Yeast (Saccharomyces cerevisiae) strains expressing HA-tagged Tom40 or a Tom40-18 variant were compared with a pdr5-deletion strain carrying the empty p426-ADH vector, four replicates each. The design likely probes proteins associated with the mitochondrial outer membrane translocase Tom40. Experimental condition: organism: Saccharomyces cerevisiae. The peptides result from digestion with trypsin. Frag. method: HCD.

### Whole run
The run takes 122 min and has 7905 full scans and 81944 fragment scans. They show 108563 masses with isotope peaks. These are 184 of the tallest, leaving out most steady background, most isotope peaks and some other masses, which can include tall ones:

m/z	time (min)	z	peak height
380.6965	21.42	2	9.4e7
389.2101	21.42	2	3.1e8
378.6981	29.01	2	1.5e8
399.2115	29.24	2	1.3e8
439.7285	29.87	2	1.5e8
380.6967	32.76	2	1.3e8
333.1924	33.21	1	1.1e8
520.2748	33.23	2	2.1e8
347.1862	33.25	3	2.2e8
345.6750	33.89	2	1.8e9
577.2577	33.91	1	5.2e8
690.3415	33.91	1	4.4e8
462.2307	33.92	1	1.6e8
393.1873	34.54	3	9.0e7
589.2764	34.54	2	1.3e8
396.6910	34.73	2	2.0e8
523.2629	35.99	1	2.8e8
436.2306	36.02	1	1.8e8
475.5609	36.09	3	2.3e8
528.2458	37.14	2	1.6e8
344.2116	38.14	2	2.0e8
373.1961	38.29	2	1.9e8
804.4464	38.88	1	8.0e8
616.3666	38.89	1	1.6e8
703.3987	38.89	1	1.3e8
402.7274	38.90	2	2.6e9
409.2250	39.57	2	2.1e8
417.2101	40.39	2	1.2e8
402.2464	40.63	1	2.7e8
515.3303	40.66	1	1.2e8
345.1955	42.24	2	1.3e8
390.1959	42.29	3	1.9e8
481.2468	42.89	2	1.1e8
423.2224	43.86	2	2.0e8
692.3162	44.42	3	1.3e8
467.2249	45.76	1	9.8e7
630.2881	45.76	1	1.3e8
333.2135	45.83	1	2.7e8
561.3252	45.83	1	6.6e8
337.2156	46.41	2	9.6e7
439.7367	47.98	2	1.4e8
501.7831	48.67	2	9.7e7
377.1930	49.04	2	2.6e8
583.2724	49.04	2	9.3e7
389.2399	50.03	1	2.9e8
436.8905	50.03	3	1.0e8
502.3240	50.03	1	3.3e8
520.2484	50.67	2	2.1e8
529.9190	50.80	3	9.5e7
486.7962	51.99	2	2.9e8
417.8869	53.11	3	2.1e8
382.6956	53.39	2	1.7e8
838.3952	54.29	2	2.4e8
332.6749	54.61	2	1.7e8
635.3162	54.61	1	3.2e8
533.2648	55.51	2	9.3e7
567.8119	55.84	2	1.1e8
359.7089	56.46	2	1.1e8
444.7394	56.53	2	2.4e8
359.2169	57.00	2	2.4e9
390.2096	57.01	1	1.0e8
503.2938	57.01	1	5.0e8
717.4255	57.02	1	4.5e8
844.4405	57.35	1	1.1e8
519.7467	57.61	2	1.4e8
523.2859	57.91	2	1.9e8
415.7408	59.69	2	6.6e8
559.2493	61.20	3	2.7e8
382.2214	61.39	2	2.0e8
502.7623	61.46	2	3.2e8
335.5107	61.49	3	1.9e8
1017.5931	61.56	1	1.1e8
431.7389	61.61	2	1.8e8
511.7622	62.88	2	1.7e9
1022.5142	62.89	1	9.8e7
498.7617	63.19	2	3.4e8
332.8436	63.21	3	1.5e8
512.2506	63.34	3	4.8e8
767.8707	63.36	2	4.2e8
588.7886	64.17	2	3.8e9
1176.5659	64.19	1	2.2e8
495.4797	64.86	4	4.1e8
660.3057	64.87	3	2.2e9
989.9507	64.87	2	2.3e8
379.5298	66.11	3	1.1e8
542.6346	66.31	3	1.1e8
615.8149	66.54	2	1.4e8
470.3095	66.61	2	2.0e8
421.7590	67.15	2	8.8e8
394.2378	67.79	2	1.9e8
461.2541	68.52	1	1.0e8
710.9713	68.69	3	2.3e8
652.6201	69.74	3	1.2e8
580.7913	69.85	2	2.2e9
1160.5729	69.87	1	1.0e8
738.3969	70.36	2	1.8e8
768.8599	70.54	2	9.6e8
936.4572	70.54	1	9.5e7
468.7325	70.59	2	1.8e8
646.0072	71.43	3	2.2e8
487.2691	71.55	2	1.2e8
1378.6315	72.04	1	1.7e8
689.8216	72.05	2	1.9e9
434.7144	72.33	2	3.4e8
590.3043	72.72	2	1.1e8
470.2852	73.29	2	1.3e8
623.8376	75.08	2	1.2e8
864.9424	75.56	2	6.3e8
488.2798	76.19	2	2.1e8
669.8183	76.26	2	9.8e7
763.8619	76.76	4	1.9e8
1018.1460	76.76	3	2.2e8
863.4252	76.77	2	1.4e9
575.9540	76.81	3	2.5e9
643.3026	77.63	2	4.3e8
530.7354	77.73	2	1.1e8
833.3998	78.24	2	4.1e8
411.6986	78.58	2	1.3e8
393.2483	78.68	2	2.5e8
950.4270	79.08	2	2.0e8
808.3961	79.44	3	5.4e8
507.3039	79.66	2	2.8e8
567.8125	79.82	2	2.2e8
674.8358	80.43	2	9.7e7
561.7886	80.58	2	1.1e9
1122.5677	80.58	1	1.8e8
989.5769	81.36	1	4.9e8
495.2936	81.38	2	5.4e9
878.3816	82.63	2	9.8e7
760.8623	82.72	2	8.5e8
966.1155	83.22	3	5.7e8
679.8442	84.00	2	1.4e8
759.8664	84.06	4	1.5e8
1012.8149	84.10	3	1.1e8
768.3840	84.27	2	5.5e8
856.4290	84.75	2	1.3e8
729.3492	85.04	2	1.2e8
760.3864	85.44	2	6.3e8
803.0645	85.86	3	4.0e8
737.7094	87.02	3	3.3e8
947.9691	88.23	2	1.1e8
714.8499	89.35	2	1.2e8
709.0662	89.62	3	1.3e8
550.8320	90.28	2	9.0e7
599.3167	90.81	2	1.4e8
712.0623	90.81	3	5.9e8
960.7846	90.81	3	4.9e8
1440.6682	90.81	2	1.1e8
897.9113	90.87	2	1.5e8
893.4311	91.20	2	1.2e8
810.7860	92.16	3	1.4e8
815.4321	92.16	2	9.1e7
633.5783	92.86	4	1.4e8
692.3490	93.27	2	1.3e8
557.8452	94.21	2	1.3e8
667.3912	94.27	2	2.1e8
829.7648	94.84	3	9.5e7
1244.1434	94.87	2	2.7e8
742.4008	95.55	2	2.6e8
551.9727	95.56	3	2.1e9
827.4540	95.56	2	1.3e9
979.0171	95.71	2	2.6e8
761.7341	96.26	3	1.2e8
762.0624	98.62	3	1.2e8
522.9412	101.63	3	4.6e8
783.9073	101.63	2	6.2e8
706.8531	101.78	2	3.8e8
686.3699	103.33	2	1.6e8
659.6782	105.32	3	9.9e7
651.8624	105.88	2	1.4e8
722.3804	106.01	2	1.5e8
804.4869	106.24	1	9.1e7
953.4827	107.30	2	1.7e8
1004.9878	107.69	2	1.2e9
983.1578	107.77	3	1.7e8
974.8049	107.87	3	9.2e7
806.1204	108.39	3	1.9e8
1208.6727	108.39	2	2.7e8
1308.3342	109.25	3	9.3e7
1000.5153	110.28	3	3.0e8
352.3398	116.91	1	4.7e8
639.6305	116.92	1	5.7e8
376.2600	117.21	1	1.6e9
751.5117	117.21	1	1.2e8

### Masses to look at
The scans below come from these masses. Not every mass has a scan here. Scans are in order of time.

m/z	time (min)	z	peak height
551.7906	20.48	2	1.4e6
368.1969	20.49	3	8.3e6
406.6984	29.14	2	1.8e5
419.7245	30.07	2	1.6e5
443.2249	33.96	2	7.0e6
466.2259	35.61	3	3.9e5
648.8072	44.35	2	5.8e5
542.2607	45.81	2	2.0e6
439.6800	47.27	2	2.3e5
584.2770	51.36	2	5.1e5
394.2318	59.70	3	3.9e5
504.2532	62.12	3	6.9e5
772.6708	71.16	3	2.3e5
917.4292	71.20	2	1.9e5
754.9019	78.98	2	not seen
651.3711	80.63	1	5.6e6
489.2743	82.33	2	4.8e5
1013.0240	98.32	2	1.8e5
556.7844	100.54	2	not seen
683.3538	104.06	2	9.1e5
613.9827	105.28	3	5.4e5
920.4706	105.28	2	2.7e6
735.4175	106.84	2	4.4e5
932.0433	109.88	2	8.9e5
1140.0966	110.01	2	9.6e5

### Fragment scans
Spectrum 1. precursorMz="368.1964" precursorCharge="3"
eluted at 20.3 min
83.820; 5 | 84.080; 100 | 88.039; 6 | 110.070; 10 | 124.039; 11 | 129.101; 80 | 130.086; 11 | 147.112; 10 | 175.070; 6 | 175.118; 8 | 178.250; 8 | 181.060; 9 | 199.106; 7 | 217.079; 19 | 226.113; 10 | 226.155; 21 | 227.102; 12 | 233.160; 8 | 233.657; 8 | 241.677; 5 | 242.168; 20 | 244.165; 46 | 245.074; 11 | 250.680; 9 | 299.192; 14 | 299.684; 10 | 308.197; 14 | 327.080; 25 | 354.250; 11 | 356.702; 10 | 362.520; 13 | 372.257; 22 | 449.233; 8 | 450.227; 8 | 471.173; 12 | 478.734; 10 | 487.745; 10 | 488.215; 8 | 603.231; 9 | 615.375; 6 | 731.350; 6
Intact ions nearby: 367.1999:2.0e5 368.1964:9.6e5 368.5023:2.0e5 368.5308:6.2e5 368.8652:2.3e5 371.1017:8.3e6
Identified fragments: [(84.080, "imm K-NH3"), (88.039, "imm D"), (129.101, "y1-H2O"), (130.086, "y1-NH3"), (147.112, "y1"), (226.113, "b2-H2O"), (226.155, "y2-H2O"), (227.102, "b2-NH3"), (242.168, "y4-NH3^2"), (244.165, "y2"), (250.680, "y4^2"), (299.192, "y5-H2O^2"), (299.684, "y5-NH3^2"), (308.197, "y5^2"), (354.250, "y3-H2O"), (356.702, "y6-H2O^2"), (362.520, "p-NH3^3"), (372.257, "y3"), (471.173, "b4-NH3"), (478.734, "b8^2"), (487.745, "y8^2"), (603.231, "b5"), (615.375, "y5")]
First choice: KDEDDKKPK
Estimated probability: 99%

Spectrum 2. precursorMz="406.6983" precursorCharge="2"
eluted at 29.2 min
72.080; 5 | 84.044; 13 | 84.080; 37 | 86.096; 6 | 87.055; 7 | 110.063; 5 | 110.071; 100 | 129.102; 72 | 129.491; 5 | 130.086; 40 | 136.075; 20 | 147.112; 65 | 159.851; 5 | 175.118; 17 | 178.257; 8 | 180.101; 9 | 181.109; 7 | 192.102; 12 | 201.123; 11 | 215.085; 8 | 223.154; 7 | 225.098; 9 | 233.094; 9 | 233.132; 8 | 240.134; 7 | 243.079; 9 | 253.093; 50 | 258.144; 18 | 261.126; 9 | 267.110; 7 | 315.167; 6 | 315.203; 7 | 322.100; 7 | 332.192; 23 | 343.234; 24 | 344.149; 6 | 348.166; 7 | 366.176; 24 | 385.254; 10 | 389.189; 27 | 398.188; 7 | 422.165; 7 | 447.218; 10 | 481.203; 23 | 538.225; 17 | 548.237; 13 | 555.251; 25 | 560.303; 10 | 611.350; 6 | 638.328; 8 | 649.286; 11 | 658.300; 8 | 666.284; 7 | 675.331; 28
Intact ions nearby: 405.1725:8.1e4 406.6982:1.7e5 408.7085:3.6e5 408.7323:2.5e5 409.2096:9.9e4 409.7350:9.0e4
Identified fragments: [(84.044, "imm Q-NH3"), (84.080, "imm K-NH3"), (86.096, "imm L/I"), (110.071, "imm H"), (129.102, "y1-H2O"), (130.086, "y1-NH3"), (147.112, "y1"), (225.098, "a2"), (253.093, "b2"), (258.144, "y2-NH3"), (315.167, "y3-NH3"), (332.192, "y3"), (348.166, "b3-H2O"), (366.176, "b3"), (398.188, "p-NH3^2"), (447.218, "y4"), (481.203, "b4"), (538.225, "b5"), (560.303, "y5"), (658.300, "y6-NH3"), (666.284, "b6"), (675.331, "y6")]
First choice: HDIDGQK
Estimated probability: 99%

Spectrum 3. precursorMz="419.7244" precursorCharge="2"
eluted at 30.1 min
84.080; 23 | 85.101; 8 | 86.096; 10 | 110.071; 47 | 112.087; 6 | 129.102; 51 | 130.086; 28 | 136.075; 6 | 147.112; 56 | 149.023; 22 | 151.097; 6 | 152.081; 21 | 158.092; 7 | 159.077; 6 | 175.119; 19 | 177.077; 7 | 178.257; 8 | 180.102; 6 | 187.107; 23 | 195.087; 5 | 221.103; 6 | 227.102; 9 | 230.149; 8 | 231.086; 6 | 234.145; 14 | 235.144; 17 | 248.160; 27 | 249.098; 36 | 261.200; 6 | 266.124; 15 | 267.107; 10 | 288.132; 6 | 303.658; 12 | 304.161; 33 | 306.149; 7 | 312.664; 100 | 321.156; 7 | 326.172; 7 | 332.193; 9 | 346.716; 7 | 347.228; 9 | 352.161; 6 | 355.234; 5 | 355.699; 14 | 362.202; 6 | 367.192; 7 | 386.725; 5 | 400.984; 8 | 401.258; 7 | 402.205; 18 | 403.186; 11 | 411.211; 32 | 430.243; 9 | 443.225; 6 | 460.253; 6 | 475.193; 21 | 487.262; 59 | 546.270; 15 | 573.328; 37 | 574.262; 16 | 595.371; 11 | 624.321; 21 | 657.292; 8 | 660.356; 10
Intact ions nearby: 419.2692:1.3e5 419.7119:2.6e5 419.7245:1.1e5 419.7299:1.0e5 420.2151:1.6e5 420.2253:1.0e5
Identified fragments: no assignments
First choice: no reliable match

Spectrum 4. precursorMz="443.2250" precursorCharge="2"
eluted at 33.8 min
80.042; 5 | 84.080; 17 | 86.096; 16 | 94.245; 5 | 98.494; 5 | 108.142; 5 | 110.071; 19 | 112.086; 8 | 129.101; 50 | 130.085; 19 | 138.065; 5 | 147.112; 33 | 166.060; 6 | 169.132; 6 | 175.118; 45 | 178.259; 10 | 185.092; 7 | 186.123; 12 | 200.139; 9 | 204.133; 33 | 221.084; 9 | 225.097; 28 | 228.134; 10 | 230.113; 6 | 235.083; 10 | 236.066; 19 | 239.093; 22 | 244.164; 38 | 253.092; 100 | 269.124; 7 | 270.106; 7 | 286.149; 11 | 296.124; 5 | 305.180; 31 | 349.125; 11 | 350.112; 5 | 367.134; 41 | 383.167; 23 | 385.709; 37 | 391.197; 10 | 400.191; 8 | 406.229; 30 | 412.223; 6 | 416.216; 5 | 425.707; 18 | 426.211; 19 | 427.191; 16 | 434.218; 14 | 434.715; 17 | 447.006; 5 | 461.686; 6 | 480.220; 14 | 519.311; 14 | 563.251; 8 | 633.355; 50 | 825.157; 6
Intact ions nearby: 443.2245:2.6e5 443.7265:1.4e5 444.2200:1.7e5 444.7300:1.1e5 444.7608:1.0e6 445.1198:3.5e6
Identified fragments: [(84.080, "imm K-NH3"), (86.096, "imm L/I"), (110.071, "imm H"), (129.101, "y1-H2O"), (130.085, "y1-NH3"), (147.112, "y1"), (186.123, "y2-H2O"), (200.139, "int(NI-CO)"), (204.133, "y2"), (225.097, "a2"), (228.134, "int(NI)"), (235.083, "b2-H2O"), (253.092, "b2"), (305.180, "y3"), (349.125, "b3-H2O"), (350.112, "b3-NH3"), (367.134, "b3"), (385.709, "y7^2"), (406.229, "y4"), (434.218, "p-H2O^2"), (434.715, "p-NH3^2"), (480.220, "b4"), (519.311, "y5"), (563.251, "b5-H2O"), (633.355, "y6")]
First choice: DHNITTGK
Estimated probability: 99%

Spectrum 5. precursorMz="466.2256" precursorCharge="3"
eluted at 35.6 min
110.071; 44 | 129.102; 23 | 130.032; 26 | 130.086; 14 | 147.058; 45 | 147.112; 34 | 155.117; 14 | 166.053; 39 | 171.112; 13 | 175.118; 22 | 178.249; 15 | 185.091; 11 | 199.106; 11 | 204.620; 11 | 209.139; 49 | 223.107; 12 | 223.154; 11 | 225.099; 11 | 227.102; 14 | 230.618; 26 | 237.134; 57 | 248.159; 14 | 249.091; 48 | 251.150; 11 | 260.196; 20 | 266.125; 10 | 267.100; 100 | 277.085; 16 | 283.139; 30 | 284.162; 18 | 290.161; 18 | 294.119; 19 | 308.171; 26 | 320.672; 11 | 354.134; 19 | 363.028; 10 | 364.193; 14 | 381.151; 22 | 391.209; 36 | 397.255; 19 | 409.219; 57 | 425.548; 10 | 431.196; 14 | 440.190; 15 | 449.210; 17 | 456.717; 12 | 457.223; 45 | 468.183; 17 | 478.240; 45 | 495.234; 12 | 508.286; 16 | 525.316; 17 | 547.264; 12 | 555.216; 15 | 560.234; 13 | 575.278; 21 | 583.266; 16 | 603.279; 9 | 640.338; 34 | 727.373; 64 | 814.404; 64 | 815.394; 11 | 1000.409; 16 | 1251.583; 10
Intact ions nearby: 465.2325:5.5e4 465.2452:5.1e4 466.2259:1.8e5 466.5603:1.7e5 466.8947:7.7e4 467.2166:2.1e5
Identified fragments: [(110.071, "imm H"), (129.102, "y1-H2O"), (130.086, "y1-NH3"), (147.112, "y1"), (171.112, "int(VA)"), (209.139, "a2"), (223.154, "int(HI-CO)"), (237.134, "b2"), (251.150, "int(HI)"), (260.196, "y2"), (266.125, "int(QH)"), (290.161, "b3-H2O"), (308.171, "b3"), (320.672, "y5^2"), (364.193, "y6^2"), (381.151, "int(DQH)"), (391.209, "b4-H2O"), (397.255, "y3"), (409.219, "b4"), (468.183, "int(SDQH)"), (508.286, "y4-NH3"), (525.316, "y4"), (560.234, "b10-H2O^2"), (583.266, "b5"), (640.338, "y5"), (727.373, "y6"), (814.404, "y7"), (1000.409, "b9")]
First choice: HVATC[+71.0371]SSDQHIK
Estimated probability: 90%

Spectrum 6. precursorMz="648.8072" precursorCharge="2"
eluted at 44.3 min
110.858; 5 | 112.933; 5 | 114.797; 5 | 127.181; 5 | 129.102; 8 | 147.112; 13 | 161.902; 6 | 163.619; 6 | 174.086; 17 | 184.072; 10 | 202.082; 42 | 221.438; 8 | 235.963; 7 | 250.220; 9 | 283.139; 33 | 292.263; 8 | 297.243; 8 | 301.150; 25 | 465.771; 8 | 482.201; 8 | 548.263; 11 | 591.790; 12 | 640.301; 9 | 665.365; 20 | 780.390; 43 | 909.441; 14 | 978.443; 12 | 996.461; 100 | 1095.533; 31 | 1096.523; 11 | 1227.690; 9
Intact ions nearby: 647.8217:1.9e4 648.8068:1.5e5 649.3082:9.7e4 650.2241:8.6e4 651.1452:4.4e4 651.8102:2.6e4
Identified fragments: [(129.102, "y1-H2O"), (147.112, "y1"), (174.086, "a2"), (184.072, "b2-H2O"), (202.082, "b2"), (283.139, "b3-H2O"), (301.150, "b3"), (548.263, "y9^2"), (591.790, "y10^2"), (640.301, "p-NH3^2"), (665.365, "y5"), (780.390, "y6"), (909.441, "y7"), (978.443, "y8-H2O"), (996.461, "y8"), (1095.533, "y9")]
First choice: NSVSEN(+0.98)NFKEK
Estimated probability: 95%

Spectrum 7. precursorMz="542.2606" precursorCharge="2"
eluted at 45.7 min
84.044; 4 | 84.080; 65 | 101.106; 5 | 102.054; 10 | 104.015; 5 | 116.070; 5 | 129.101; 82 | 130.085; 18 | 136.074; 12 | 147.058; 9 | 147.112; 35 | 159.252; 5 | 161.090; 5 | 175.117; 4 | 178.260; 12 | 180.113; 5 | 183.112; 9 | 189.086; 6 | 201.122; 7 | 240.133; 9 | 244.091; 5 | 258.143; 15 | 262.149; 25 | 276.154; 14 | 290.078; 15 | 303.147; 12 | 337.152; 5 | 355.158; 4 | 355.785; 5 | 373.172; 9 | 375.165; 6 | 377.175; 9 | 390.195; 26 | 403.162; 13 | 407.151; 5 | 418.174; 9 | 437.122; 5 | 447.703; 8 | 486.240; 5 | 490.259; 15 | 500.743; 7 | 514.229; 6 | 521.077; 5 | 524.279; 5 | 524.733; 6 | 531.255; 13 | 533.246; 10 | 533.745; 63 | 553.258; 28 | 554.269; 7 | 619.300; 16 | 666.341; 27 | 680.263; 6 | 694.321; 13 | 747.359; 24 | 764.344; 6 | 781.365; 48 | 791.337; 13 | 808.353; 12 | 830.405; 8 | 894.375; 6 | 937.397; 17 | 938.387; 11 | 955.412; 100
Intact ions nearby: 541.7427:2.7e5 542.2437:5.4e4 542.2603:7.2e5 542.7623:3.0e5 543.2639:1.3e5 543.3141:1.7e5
Identified fragments: [(84.044, "imm E-H2O"), (84.080, "imm K-NH3"), (101.106, "a1"), (102.054, "imm E"), (129.101, "y1-H2O"), (130.085, "y1-NH3"), (136.074, "imm Y"), (147.112, "y1"), (244.091, "int(NE)"), (258.143, "y2-H2O"), (276.154, "y2"), (290.078, "int(C[+71.0371]D)"), (303.147, "b2"), (373.172, "y3-NH3"), (390.195, "y3"), (403.162, "int(C[+71.0371]DI)"), (407.151, "int(YNE)"), (418.174, "b3"), (514.229, "b4-NH3"), (531.255, "b4"), (533.246, "p-H2O^2"), (533.745, "p-NH3^2"), (553.258, "y4"), (666.341, "y5"), (694.321, "b5"), (764.344, "y6-NH3"), (781.365, "y6"), (791.337, "b6-NH3"), (808.353, "b6"), (937.397, "b7"), (938.387, "y7-NH3"), (955.412, "y7")]
First choice: KC[+71.0371]DIYNEK
Estimated probability: 90%

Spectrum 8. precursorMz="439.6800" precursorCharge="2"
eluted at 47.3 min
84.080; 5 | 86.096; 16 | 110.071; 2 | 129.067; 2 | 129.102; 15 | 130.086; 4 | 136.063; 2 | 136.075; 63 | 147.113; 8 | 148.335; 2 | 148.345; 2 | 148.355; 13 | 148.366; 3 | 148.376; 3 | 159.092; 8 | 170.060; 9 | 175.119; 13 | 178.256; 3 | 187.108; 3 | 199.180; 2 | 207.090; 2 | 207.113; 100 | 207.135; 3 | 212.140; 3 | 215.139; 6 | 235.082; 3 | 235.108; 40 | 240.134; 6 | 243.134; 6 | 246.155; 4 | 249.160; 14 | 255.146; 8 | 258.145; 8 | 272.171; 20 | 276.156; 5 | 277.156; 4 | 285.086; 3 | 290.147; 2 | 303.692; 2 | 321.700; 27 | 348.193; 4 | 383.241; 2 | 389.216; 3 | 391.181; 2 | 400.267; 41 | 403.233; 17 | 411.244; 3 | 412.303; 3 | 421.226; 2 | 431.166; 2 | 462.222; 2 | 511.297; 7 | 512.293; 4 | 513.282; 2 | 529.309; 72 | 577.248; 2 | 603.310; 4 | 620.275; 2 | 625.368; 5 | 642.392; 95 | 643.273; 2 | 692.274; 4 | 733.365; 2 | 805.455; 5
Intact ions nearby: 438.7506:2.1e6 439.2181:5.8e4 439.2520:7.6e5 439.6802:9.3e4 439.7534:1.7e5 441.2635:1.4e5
Identified fragments: [(84.080, "imm K-NH3"), (129.102, "y1-H2O"), (130.086, "y1-NH3"), (147.113, "y1"), (159.092, "imm W"), (258.145, "y2-H2O"), (276.156, "y2"), (391.181, "y3"), (431.166, "p-NH3^2"), (462.222, "y4"), (577.248, "y5"), (692.274, "y6")]
First choice: WDDADEK
Estimated probability: 90%

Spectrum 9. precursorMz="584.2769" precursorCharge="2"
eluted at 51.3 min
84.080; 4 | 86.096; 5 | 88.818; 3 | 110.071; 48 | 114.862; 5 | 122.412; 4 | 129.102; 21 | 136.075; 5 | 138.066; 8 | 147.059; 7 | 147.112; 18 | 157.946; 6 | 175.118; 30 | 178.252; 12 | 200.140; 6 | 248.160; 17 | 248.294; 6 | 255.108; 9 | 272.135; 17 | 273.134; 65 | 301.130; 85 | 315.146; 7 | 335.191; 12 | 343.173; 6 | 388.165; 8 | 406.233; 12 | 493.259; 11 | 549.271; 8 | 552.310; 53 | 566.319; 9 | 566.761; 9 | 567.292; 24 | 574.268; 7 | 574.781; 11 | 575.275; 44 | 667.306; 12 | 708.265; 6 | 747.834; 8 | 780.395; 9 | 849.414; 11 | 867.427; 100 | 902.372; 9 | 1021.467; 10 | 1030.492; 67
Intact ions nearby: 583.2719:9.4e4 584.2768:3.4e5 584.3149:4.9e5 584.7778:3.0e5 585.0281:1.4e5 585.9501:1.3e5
Identified fragments: [(84.080, "imm K-NH3"), (86.096, "imm L/I"), (110.071, "imm H"), (129.102, "y1-H2O"), (136.075, "imm Y"), (147.112, "y1"), (248.160, "y2"), (273.134, "a2"), (301.130, "b2"), (335.191, "y3"), (388.165, "b3"), (406.233, "y4"), (493.259, "y5"), (575.275, "p-H2O^2"), (667.306, "y6"), (780.395, "y7"), (849.414, "y8-H2O"), (867.427, "y8"), (902.372, "b8-H2O"), (1030.492, "y9")]
First choice: HYSLC[+71.0371]SASTK
Estimated probability: 90%

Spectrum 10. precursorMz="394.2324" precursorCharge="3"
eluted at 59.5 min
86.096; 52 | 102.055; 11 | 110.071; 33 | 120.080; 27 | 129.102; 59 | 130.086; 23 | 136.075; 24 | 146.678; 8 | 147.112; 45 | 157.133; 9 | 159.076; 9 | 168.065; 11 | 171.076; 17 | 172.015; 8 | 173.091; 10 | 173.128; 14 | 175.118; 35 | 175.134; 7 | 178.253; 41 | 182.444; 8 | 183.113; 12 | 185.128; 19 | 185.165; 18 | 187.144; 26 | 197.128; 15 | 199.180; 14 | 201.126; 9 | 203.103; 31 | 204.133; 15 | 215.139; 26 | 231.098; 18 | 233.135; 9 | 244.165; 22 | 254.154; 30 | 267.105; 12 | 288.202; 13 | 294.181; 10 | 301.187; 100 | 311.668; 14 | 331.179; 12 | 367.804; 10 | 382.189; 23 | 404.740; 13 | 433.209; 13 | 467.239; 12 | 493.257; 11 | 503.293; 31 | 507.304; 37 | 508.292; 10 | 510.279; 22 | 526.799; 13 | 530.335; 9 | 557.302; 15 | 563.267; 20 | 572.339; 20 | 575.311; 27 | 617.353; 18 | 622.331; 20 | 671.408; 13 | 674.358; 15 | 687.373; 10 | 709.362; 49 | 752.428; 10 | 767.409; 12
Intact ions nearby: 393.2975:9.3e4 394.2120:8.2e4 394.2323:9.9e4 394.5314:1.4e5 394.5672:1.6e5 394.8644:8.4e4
Identified fragments: [(86.096, "imm L/I"), (110.071, "imm H"), (120.080, "imm F"), (129.102, "y1-H2O"), (130.086, "y1-NH3"), (147.112, "y1"), (204.133, "y2"), (301.187, "y3"), (382.189, "int(PFH)"), (404.740, "y8^2"), (493.257, "b4-NH3"), (510.279, "b4"), (526.799, "y10^2"), (572.339, "y6"), (671.408, "y7"), (767.409, "b7")]
First choice: KPFHVSALPGK
Estimated probability: 99%

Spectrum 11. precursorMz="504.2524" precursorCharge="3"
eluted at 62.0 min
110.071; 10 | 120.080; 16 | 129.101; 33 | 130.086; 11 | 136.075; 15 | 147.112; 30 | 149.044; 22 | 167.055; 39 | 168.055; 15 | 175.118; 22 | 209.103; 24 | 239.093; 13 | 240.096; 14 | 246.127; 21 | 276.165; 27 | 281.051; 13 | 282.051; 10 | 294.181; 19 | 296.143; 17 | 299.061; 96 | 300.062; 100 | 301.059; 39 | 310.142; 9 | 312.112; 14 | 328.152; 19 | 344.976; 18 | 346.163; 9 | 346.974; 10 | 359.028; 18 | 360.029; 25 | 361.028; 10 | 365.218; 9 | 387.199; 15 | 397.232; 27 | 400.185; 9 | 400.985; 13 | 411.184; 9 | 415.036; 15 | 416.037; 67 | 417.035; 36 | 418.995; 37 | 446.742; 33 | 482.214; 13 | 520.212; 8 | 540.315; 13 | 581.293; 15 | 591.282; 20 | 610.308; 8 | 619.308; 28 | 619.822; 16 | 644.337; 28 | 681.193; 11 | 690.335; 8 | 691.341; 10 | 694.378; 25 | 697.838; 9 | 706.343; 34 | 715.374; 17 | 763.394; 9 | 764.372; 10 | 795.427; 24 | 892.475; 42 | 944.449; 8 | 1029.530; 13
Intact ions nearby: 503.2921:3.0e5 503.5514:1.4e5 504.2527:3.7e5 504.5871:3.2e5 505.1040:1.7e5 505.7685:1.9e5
Identified fragments: [(110.071, "imm H"), (120.080, "imm F"), (129.101, "y1-H2O"), (130.086, "y1-NH3"), (147.112, "y1"), (246.127, "a2"), (294.181, "y2"), (310.142, "b5^2"), (346.163, "int(HAH)"), (365.218, "y3"), (400.185, "b7-H2O^2"), (411.184, "b3"), (446.742, "y8^2"), (482.214, "b4"), (520.212, "int(C[+71.0371]HAH)"), (581.293, "y5"), (610.308, "y11-H2O^2"), (694.378, "y6"), (697.838, "y12-NH3^2"), (706.343, "y12^2"), (795.427, "y7"), (892.475, "y8"), (1029.530, "y9")]
First choice: VC[+71.0371]HAHPTLSEAFK
Estimated probability: 90%

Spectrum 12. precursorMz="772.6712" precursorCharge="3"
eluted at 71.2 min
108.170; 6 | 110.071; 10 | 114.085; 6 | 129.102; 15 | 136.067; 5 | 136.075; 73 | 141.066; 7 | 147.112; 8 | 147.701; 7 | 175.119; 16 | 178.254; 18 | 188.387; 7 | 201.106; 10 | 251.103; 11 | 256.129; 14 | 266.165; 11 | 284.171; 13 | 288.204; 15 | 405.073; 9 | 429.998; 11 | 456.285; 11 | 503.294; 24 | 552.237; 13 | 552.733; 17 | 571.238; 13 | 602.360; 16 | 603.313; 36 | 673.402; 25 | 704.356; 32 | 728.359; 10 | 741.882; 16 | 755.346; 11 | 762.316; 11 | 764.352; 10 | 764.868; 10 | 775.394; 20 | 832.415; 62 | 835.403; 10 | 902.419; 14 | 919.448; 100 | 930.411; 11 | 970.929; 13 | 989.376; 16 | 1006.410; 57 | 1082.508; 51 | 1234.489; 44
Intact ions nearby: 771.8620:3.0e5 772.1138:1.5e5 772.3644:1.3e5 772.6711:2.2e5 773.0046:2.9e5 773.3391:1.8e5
Identified fragments: [(110.071, "imm H"), (136.075, "imm Y"), (175.119, "y1"), (251.103, "int(YS)"), (288.204, "y2"), (552.237, "b10^2"), (603.313, "y5"), (704.356, "y6"), (762.316, "b14-H2O^2"), (775.394, "y7"), (832.415, "y8"), (902.419, "y9-NH3"), (919.448, "y9"), (989.376, "b9-NH3"), (1006.410, "b9"), (1082.508, "y10"), (1234.489, "b11")]
First choice: AGYNYHGNEPMYSGATGEELR
Estimated probability: 99%

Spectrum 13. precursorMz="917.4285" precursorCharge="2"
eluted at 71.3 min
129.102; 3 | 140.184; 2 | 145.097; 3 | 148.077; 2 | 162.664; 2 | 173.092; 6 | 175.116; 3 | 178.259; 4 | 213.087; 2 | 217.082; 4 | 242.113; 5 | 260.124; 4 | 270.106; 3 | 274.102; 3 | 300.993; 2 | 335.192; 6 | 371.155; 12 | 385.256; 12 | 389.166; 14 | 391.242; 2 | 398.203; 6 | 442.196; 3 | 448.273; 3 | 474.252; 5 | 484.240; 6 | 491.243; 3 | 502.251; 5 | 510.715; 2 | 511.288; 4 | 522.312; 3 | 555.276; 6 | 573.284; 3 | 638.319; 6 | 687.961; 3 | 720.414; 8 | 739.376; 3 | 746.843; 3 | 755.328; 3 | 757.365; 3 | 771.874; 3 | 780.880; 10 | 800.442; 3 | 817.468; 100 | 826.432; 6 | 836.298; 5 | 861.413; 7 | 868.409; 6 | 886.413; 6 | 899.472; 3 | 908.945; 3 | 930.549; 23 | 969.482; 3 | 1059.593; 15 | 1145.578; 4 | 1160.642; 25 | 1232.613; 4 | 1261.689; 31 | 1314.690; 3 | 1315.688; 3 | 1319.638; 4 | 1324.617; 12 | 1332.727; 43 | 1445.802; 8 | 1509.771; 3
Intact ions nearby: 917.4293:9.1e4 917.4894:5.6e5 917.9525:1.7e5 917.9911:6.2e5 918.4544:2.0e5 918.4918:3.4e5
Identified fragments: [(129.102, "y1-H2O"), (274.102, "b3"), (335.192, "y3"), (371.155, "b4"), (448.273, "y4"), (771.874, "y15-H2O^2"), (780.880, "y15^2"), (826.432, "y7"), (1145.578, "y10"), (1232.613, "y11"), (1319.638, "y12")]
First choice: TGDPGSSSGYVSYQISTK
Estimated probability: 90%

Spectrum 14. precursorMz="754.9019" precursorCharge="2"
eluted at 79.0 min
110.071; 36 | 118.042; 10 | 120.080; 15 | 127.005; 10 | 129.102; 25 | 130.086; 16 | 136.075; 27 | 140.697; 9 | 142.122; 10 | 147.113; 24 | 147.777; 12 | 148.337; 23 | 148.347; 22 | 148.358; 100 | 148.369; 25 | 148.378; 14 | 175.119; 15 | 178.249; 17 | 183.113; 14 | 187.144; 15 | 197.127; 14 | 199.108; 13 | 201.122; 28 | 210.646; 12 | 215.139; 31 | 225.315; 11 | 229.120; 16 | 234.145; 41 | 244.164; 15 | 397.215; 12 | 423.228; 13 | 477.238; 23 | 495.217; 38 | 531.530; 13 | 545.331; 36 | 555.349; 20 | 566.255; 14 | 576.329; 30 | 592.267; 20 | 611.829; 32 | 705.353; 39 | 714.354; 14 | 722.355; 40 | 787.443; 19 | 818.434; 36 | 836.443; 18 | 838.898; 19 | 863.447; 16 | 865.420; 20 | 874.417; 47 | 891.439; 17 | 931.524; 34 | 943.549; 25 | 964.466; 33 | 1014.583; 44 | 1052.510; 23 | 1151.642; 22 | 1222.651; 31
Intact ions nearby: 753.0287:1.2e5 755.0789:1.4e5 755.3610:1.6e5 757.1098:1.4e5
Identified fragments: [(110.071, "imm H"), (129.102, "y1-H2O"), (130.086, "y1-NH3"), (147.113, "y1"), (234.145, "y2"), (495.217, "b4"), (545.331, "y5"), (566.255, "b5"), (576.329, "y11^2"), (722.355, "b7"), (787.443, "y7"), (943.549, "y9"), (964.466, "b9"), (1014.583, "y10"), (1151.642, "y11")]
First choice: DEIHAGVLEPTISK
Estimated probability: 99%

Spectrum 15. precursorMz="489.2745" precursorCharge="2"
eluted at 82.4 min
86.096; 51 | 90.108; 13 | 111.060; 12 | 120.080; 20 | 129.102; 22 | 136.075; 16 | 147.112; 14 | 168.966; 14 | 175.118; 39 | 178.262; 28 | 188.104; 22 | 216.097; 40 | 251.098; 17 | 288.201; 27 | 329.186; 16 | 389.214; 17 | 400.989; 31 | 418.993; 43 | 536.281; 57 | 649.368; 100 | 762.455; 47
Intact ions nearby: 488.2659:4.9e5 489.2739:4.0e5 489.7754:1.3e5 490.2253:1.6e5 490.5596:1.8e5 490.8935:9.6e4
Identified fragments: [(86.096, "imm L/I"), (120.080, "imm F"), (175.118, "y1"), (188.104, "a2"), (216.097, "b2"), (329.186, "b3"), (389.214, "y3"), (536.281, "y4"), (649.368, "y5"), (762.455, "y6")]
First choice: NTILFVDR
Estimated probability: 99%

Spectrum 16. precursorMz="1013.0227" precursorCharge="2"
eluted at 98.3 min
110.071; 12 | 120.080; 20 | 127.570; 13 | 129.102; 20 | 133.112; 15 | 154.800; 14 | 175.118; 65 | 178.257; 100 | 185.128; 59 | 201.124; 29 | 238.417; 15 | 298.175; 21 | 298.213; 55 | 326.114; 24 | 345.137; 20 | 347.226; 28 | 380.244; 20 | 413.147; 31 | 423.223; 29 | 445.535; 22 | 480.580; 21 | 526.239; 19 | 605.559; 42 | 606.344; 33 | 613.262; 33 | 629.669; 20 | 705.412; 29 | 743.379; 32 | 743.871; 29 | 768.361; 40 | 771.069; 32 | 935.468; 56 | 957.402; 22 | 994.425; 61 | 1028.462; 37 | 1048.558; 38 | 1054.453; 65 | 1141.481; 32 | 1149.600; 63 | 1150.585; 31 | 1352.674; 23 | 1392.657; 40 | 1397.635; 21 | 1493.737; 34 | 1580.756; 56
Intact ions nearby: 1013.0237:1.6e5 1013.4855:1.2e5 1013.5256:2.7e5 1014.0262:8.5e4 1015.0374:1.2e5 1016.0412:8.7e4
Identified fragments: [(120.080, "imm F"), (129.102, "y1-H2O"), (185.128, "b2"), (298.213, "b3"), (347.226, "y3"), (606.344, "y6"), (705.412, "y7"), (935.468, "y9"), (1048.558, "y10"), (1149.600, "y11"), (1392.657, "y13"), (1493.737, "y14"), (1580.756, "y15")]
First choice: LALFSTNETIDDVSTASIK
Estimated probability: 99%

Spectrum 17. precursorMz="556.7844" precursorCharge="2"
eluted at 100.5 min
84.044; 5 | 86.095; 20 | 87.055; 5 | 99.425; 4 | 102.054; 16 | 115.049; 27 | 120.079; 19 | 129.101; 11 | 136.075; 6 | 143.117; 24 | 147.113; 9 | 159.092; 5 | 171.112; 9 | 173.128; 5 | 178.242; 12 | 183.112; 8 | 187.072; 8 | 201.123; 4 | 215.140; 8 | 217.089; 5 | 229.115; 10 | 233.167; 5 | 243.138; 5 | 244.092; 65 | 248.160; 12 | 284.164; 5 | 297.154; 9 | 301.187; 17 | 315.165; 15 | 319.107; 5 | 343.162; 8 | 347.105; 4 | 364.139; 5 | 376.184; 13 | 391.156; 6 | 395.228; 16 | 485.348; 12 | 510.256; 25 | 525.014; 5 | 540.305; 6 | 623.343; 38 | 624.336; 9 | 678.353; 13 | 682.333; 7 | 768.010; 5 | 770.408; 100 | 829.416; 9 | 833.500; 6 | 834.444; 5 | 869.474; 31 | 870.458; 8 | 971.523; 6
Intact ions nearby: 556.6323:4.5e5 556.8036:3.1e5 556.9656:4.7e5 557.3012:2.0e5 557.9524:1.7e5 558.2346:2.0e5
Identified fragments: [(84.044, "imm E-H2O"), (86.095, "imm L/I"), (87.055, "a2"), (102.054, "imm E"), (115.049, "b2"), (120.079, "imm F"), (129.101, "y1-H2O"), (147.113, "y1"), (187.072, "int(GE)"), (244.092, "b3"), (248.160, "y2"), (315.165, "a4"), (343.162, "b4"), (376.184, "int(EVF)"), (395.228, "y3"), (510.256, "y4"), (623.343, "y5"), (770.408, "y6"), (869.474, "y7")]
First choice: GGEVFIDFTK
Estimated probability: 99%

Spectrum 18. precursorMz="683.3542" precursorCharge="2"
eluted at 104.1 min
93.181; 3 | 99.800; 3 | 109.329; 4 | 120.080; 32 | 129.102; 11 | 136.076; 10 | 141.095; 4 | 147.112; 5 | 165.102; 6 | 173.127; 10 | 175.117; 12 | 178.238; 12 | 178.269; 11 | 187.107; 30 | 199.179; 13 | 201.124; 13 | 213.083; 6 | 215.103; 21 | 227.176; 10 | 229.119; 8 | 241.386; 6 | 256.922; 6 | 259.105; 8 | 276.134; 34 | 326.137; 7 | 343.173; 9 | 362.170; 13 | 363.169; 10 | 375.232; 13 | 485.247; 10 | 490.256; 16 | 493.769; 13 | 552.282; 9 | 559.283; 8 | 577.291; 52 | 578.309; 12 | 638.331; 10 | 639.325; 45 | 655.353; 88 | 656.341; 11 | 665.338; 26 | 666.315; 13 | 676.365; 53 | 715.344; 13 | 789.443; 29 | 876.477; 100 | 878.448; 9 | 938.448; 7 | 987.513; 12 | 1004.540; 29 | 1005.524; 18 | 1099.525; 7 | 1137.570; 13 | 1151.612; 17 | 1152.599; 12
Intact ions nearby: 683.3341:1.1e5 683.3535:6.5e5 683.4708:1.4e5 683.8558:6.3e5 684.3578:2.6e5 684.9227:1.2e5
Identified fragments: [(120.080, "imm F"), (173.127, "int(SL-CO)"), (175.117, "y1"), (187.107, "a2"), (201.124, "int(SL)"), (215.103, "b2"), (276.134, "int(FQ)"), (362.170, "b3"), (375.232, "y3"), (490.256, "y4"), (493.769, "y9-H2O^2"), (559.283, "y5-H2O"), (577.291, "y5"), (676.365, "y6"), (789.443, "y7"), (876.477, "y8"), (987.513, "y9-NH3"), (1004.540, "y9"), (1151.612, "y10")]
First choice: DVFQSLVSDSIR
Estimated probability: 99%

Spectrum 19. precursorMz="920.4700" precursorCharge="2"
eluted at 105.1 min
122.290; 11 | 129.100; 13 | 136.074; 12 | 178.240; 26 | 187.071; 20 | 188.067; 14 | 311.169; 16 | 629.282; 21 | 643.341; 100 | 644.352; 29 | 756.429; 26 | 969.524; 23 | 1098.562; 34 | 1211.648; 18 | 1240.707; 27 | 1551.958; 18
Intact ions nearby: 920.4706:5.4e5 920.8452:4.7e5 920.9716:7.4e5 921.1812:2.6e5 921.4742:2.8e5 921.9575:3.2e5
Identified fragments: [(129.100, "y1-H2O"), (187.071, "b2"), (311.169, "int(PNV)"), (629.282, "b6"), (643.341, "y6"), (756.429, "y7"), (969.524, "y9"), (1098.562, "y10"), (1211.648, "y11")]
First choice: GEIEEAIENVLPNVEGK
Estimated probability: 90%

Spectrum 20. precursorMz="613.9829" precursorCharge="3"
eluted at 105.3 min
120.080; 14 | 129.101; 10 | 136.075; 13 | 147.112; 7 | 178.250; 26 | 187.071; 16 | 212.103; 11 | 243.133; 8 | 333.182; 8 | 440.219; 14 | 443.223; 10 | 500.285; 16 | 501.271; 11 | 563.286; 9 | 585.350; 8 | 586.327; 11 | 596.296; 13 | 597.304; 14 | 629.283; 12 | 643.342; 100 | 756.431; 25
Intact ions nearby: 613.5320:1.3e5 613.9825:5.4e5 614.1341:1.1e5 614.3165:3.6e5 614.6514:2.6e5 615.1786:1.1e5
The same neutral mass as scan 19, in a different charge state and at about the same time. The peaks in common include scan 19's b2, b6, y6 and y7.
Identified fragments: [(129.101, "y1-H2O"), (147.112, "y1"), (187.071, "b2"), (212.103, "int(PN)"), (243.133, "int(EI)"), (333.182, "y3"), (440.219, "int(PNVE)"), (629.283, "b6"), (643.342, "y6"), (756.431, "y7")]
First choice: GEIEEAIENVLPNVEGK
Estimated probability: 90%

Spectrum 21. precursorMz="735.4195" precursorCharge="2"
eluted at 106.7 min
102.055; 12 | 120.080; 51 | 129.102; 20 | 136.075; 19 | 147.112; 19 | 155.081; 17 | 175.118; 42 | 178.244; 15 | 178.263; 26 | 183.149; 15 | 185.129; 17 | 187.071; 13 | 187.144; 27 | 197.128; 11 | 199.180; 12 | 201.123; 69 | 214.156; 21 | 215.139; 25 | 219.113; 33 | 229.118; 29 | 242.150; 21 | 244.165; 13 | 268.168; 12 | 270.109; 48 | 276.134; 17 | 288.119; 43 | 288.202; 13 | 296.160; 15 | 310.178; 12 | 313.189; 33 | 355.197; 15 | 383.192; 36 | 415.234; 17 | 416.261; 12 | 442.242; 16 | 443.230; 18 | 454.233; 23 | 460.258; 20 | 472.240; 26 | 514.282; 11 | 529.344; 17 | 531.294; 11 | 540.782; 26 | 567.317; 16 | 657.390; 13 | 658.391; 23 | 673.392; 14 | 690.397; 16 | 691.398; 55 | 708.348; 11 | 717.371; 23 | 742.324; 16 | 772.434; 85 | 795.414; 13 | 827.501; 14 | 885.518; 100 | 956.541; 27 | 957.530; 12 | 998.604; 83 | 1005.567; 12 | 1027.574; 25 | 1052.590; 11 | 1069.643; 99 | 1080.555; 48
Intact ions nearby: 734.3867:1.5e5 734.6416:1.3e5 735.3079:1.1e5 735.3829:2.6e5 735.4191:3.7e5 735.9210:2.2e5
Identified fragments: [(102.055, "imm E"), (175.118, "y1"), (185.129, "int(IA)"), (187.071, "b2"), (187.144, "int(TI-CO)"), (197.128, "int(TI-H2O)"), (214.156, "int(LQ-CO)"), (215.139, "int(TI)"), (242.150, "int(LQ)"), (270.109, "b3-H2O"), (288.119, "b3"), (288.202, "y2"), (383.192, "b4-H2O"), (416.261, "y3"), (454.233, "b5-H2O"), (472.240, "b5"), (529.344, "y4"), (567.317, "b6-H2O"), (658.391, "y5"), (772.434, "y6"), (795.414, "b8-NH3"), (885.518, "y7"), (998.604, "y8"), (1052.590, "y9-NH3"), (1069.643, "y9")]
First choice: DATIALLNELQIR
Estimated probability: 99%

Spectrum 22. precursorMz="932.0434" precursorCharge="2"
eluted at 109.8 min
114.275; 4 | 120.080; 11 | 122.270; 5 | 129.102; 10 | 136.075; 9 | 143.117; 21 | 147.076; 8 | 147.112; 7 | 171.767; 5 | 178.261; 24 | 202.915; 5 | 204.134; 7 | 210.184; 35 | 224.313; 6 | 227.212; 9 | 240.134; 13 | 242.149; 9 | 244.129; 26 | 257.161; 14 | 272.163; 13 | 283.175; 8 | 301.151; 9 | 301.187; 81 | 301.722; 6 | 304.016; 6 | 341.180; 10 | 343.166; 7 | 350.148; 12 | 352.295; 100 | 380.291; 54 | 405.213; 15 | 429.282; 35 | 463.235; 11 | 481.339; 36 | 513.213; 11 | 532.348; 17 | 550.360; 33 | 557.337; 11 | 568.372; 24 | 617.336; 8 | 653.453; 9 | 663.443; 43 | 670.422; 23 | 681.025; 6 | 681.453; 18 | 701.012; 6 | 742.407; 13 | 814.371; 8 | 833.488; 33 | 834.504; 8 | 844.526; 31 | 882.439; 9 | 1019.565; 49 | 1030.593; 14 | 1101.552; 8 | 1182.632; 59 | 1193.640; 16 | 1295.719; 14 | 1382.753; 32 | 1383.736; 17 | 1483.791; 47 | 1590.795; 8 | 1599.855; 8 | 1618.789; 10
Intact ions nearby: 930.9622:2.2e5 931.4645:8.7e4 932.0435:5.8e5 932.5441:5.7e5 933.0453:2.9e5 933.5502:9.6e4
Identified fragments: no assignments
First choice: no peptide assigned

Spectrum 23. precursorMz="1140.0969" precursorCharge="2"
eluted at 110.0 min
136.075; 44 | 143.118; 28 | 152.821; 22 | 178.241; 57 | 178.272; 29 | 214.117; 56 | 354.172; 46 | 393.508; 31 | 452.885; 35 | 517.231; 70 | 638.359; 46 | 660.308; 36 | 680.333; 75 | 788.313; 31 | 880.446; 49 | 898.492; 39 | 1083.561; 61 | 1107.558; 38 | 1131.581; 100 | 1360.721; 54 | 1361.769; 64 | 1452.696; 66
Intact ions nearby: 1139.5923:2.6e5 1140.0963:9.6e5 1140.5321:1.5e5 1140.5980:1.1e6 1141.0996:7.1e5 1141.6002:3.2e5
Identified fragments: [(136.075, "imm Y"), (214.117, "b2"), (638.359, "y5"), (660.308, "b6-NH3"), (898.492, "y7"), (1360.721, "y11")]
First choice: VNYSNVQISDLFFLSQYIK via the M+1 peak
Estimated probability: 60%

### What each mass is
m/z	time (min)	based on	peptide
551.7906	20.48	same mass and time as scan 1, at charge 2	KDEDDKKPK
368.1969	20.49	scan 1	KDEDDKKPK
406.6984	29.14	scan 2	HDIDGQK
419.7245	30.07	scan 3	no label
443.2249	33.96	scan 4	DHNITTGK
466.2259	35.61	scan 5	HVATC[+71.0371]SSDQHIK
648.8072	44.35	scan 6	NSVSEN(+0.98)NFKEK
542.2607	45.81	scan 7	KC[+71.0371]DIYNEK
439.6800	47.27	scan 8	WDDADEK
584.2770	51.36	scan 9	HYSLC[+71.0371]SASTK
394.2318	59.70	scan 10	KPFHVSALPGK
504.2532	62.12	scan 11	VC[+71.0371]HAHPTLSEAFK
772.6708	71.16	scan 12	AGYNYHGNEPMYSGATGEELR
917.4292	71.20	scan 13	TGDPGSSSGYVSYQISTK
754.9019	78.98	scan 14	DEIHAGVLEPTISK
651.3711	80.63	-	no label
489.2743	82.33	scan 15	NTILFVDR
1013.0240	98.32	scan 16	LALFSTNETIDDVSTASIK
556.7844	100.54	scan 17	GGEVFIDFTK
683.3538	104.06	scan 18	DVFQSLVSDSIR
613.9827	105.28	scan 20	GEIEEAIENVLPNVEGK
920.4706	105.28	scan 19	GEIEEAIENVLPNVEGK
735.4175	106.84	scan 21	DATIALLNELQIR
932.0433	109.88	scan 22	no label
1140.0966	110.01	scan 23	VNYSNVQISDLFFLSQYIK via the M+1 peak (uncertain)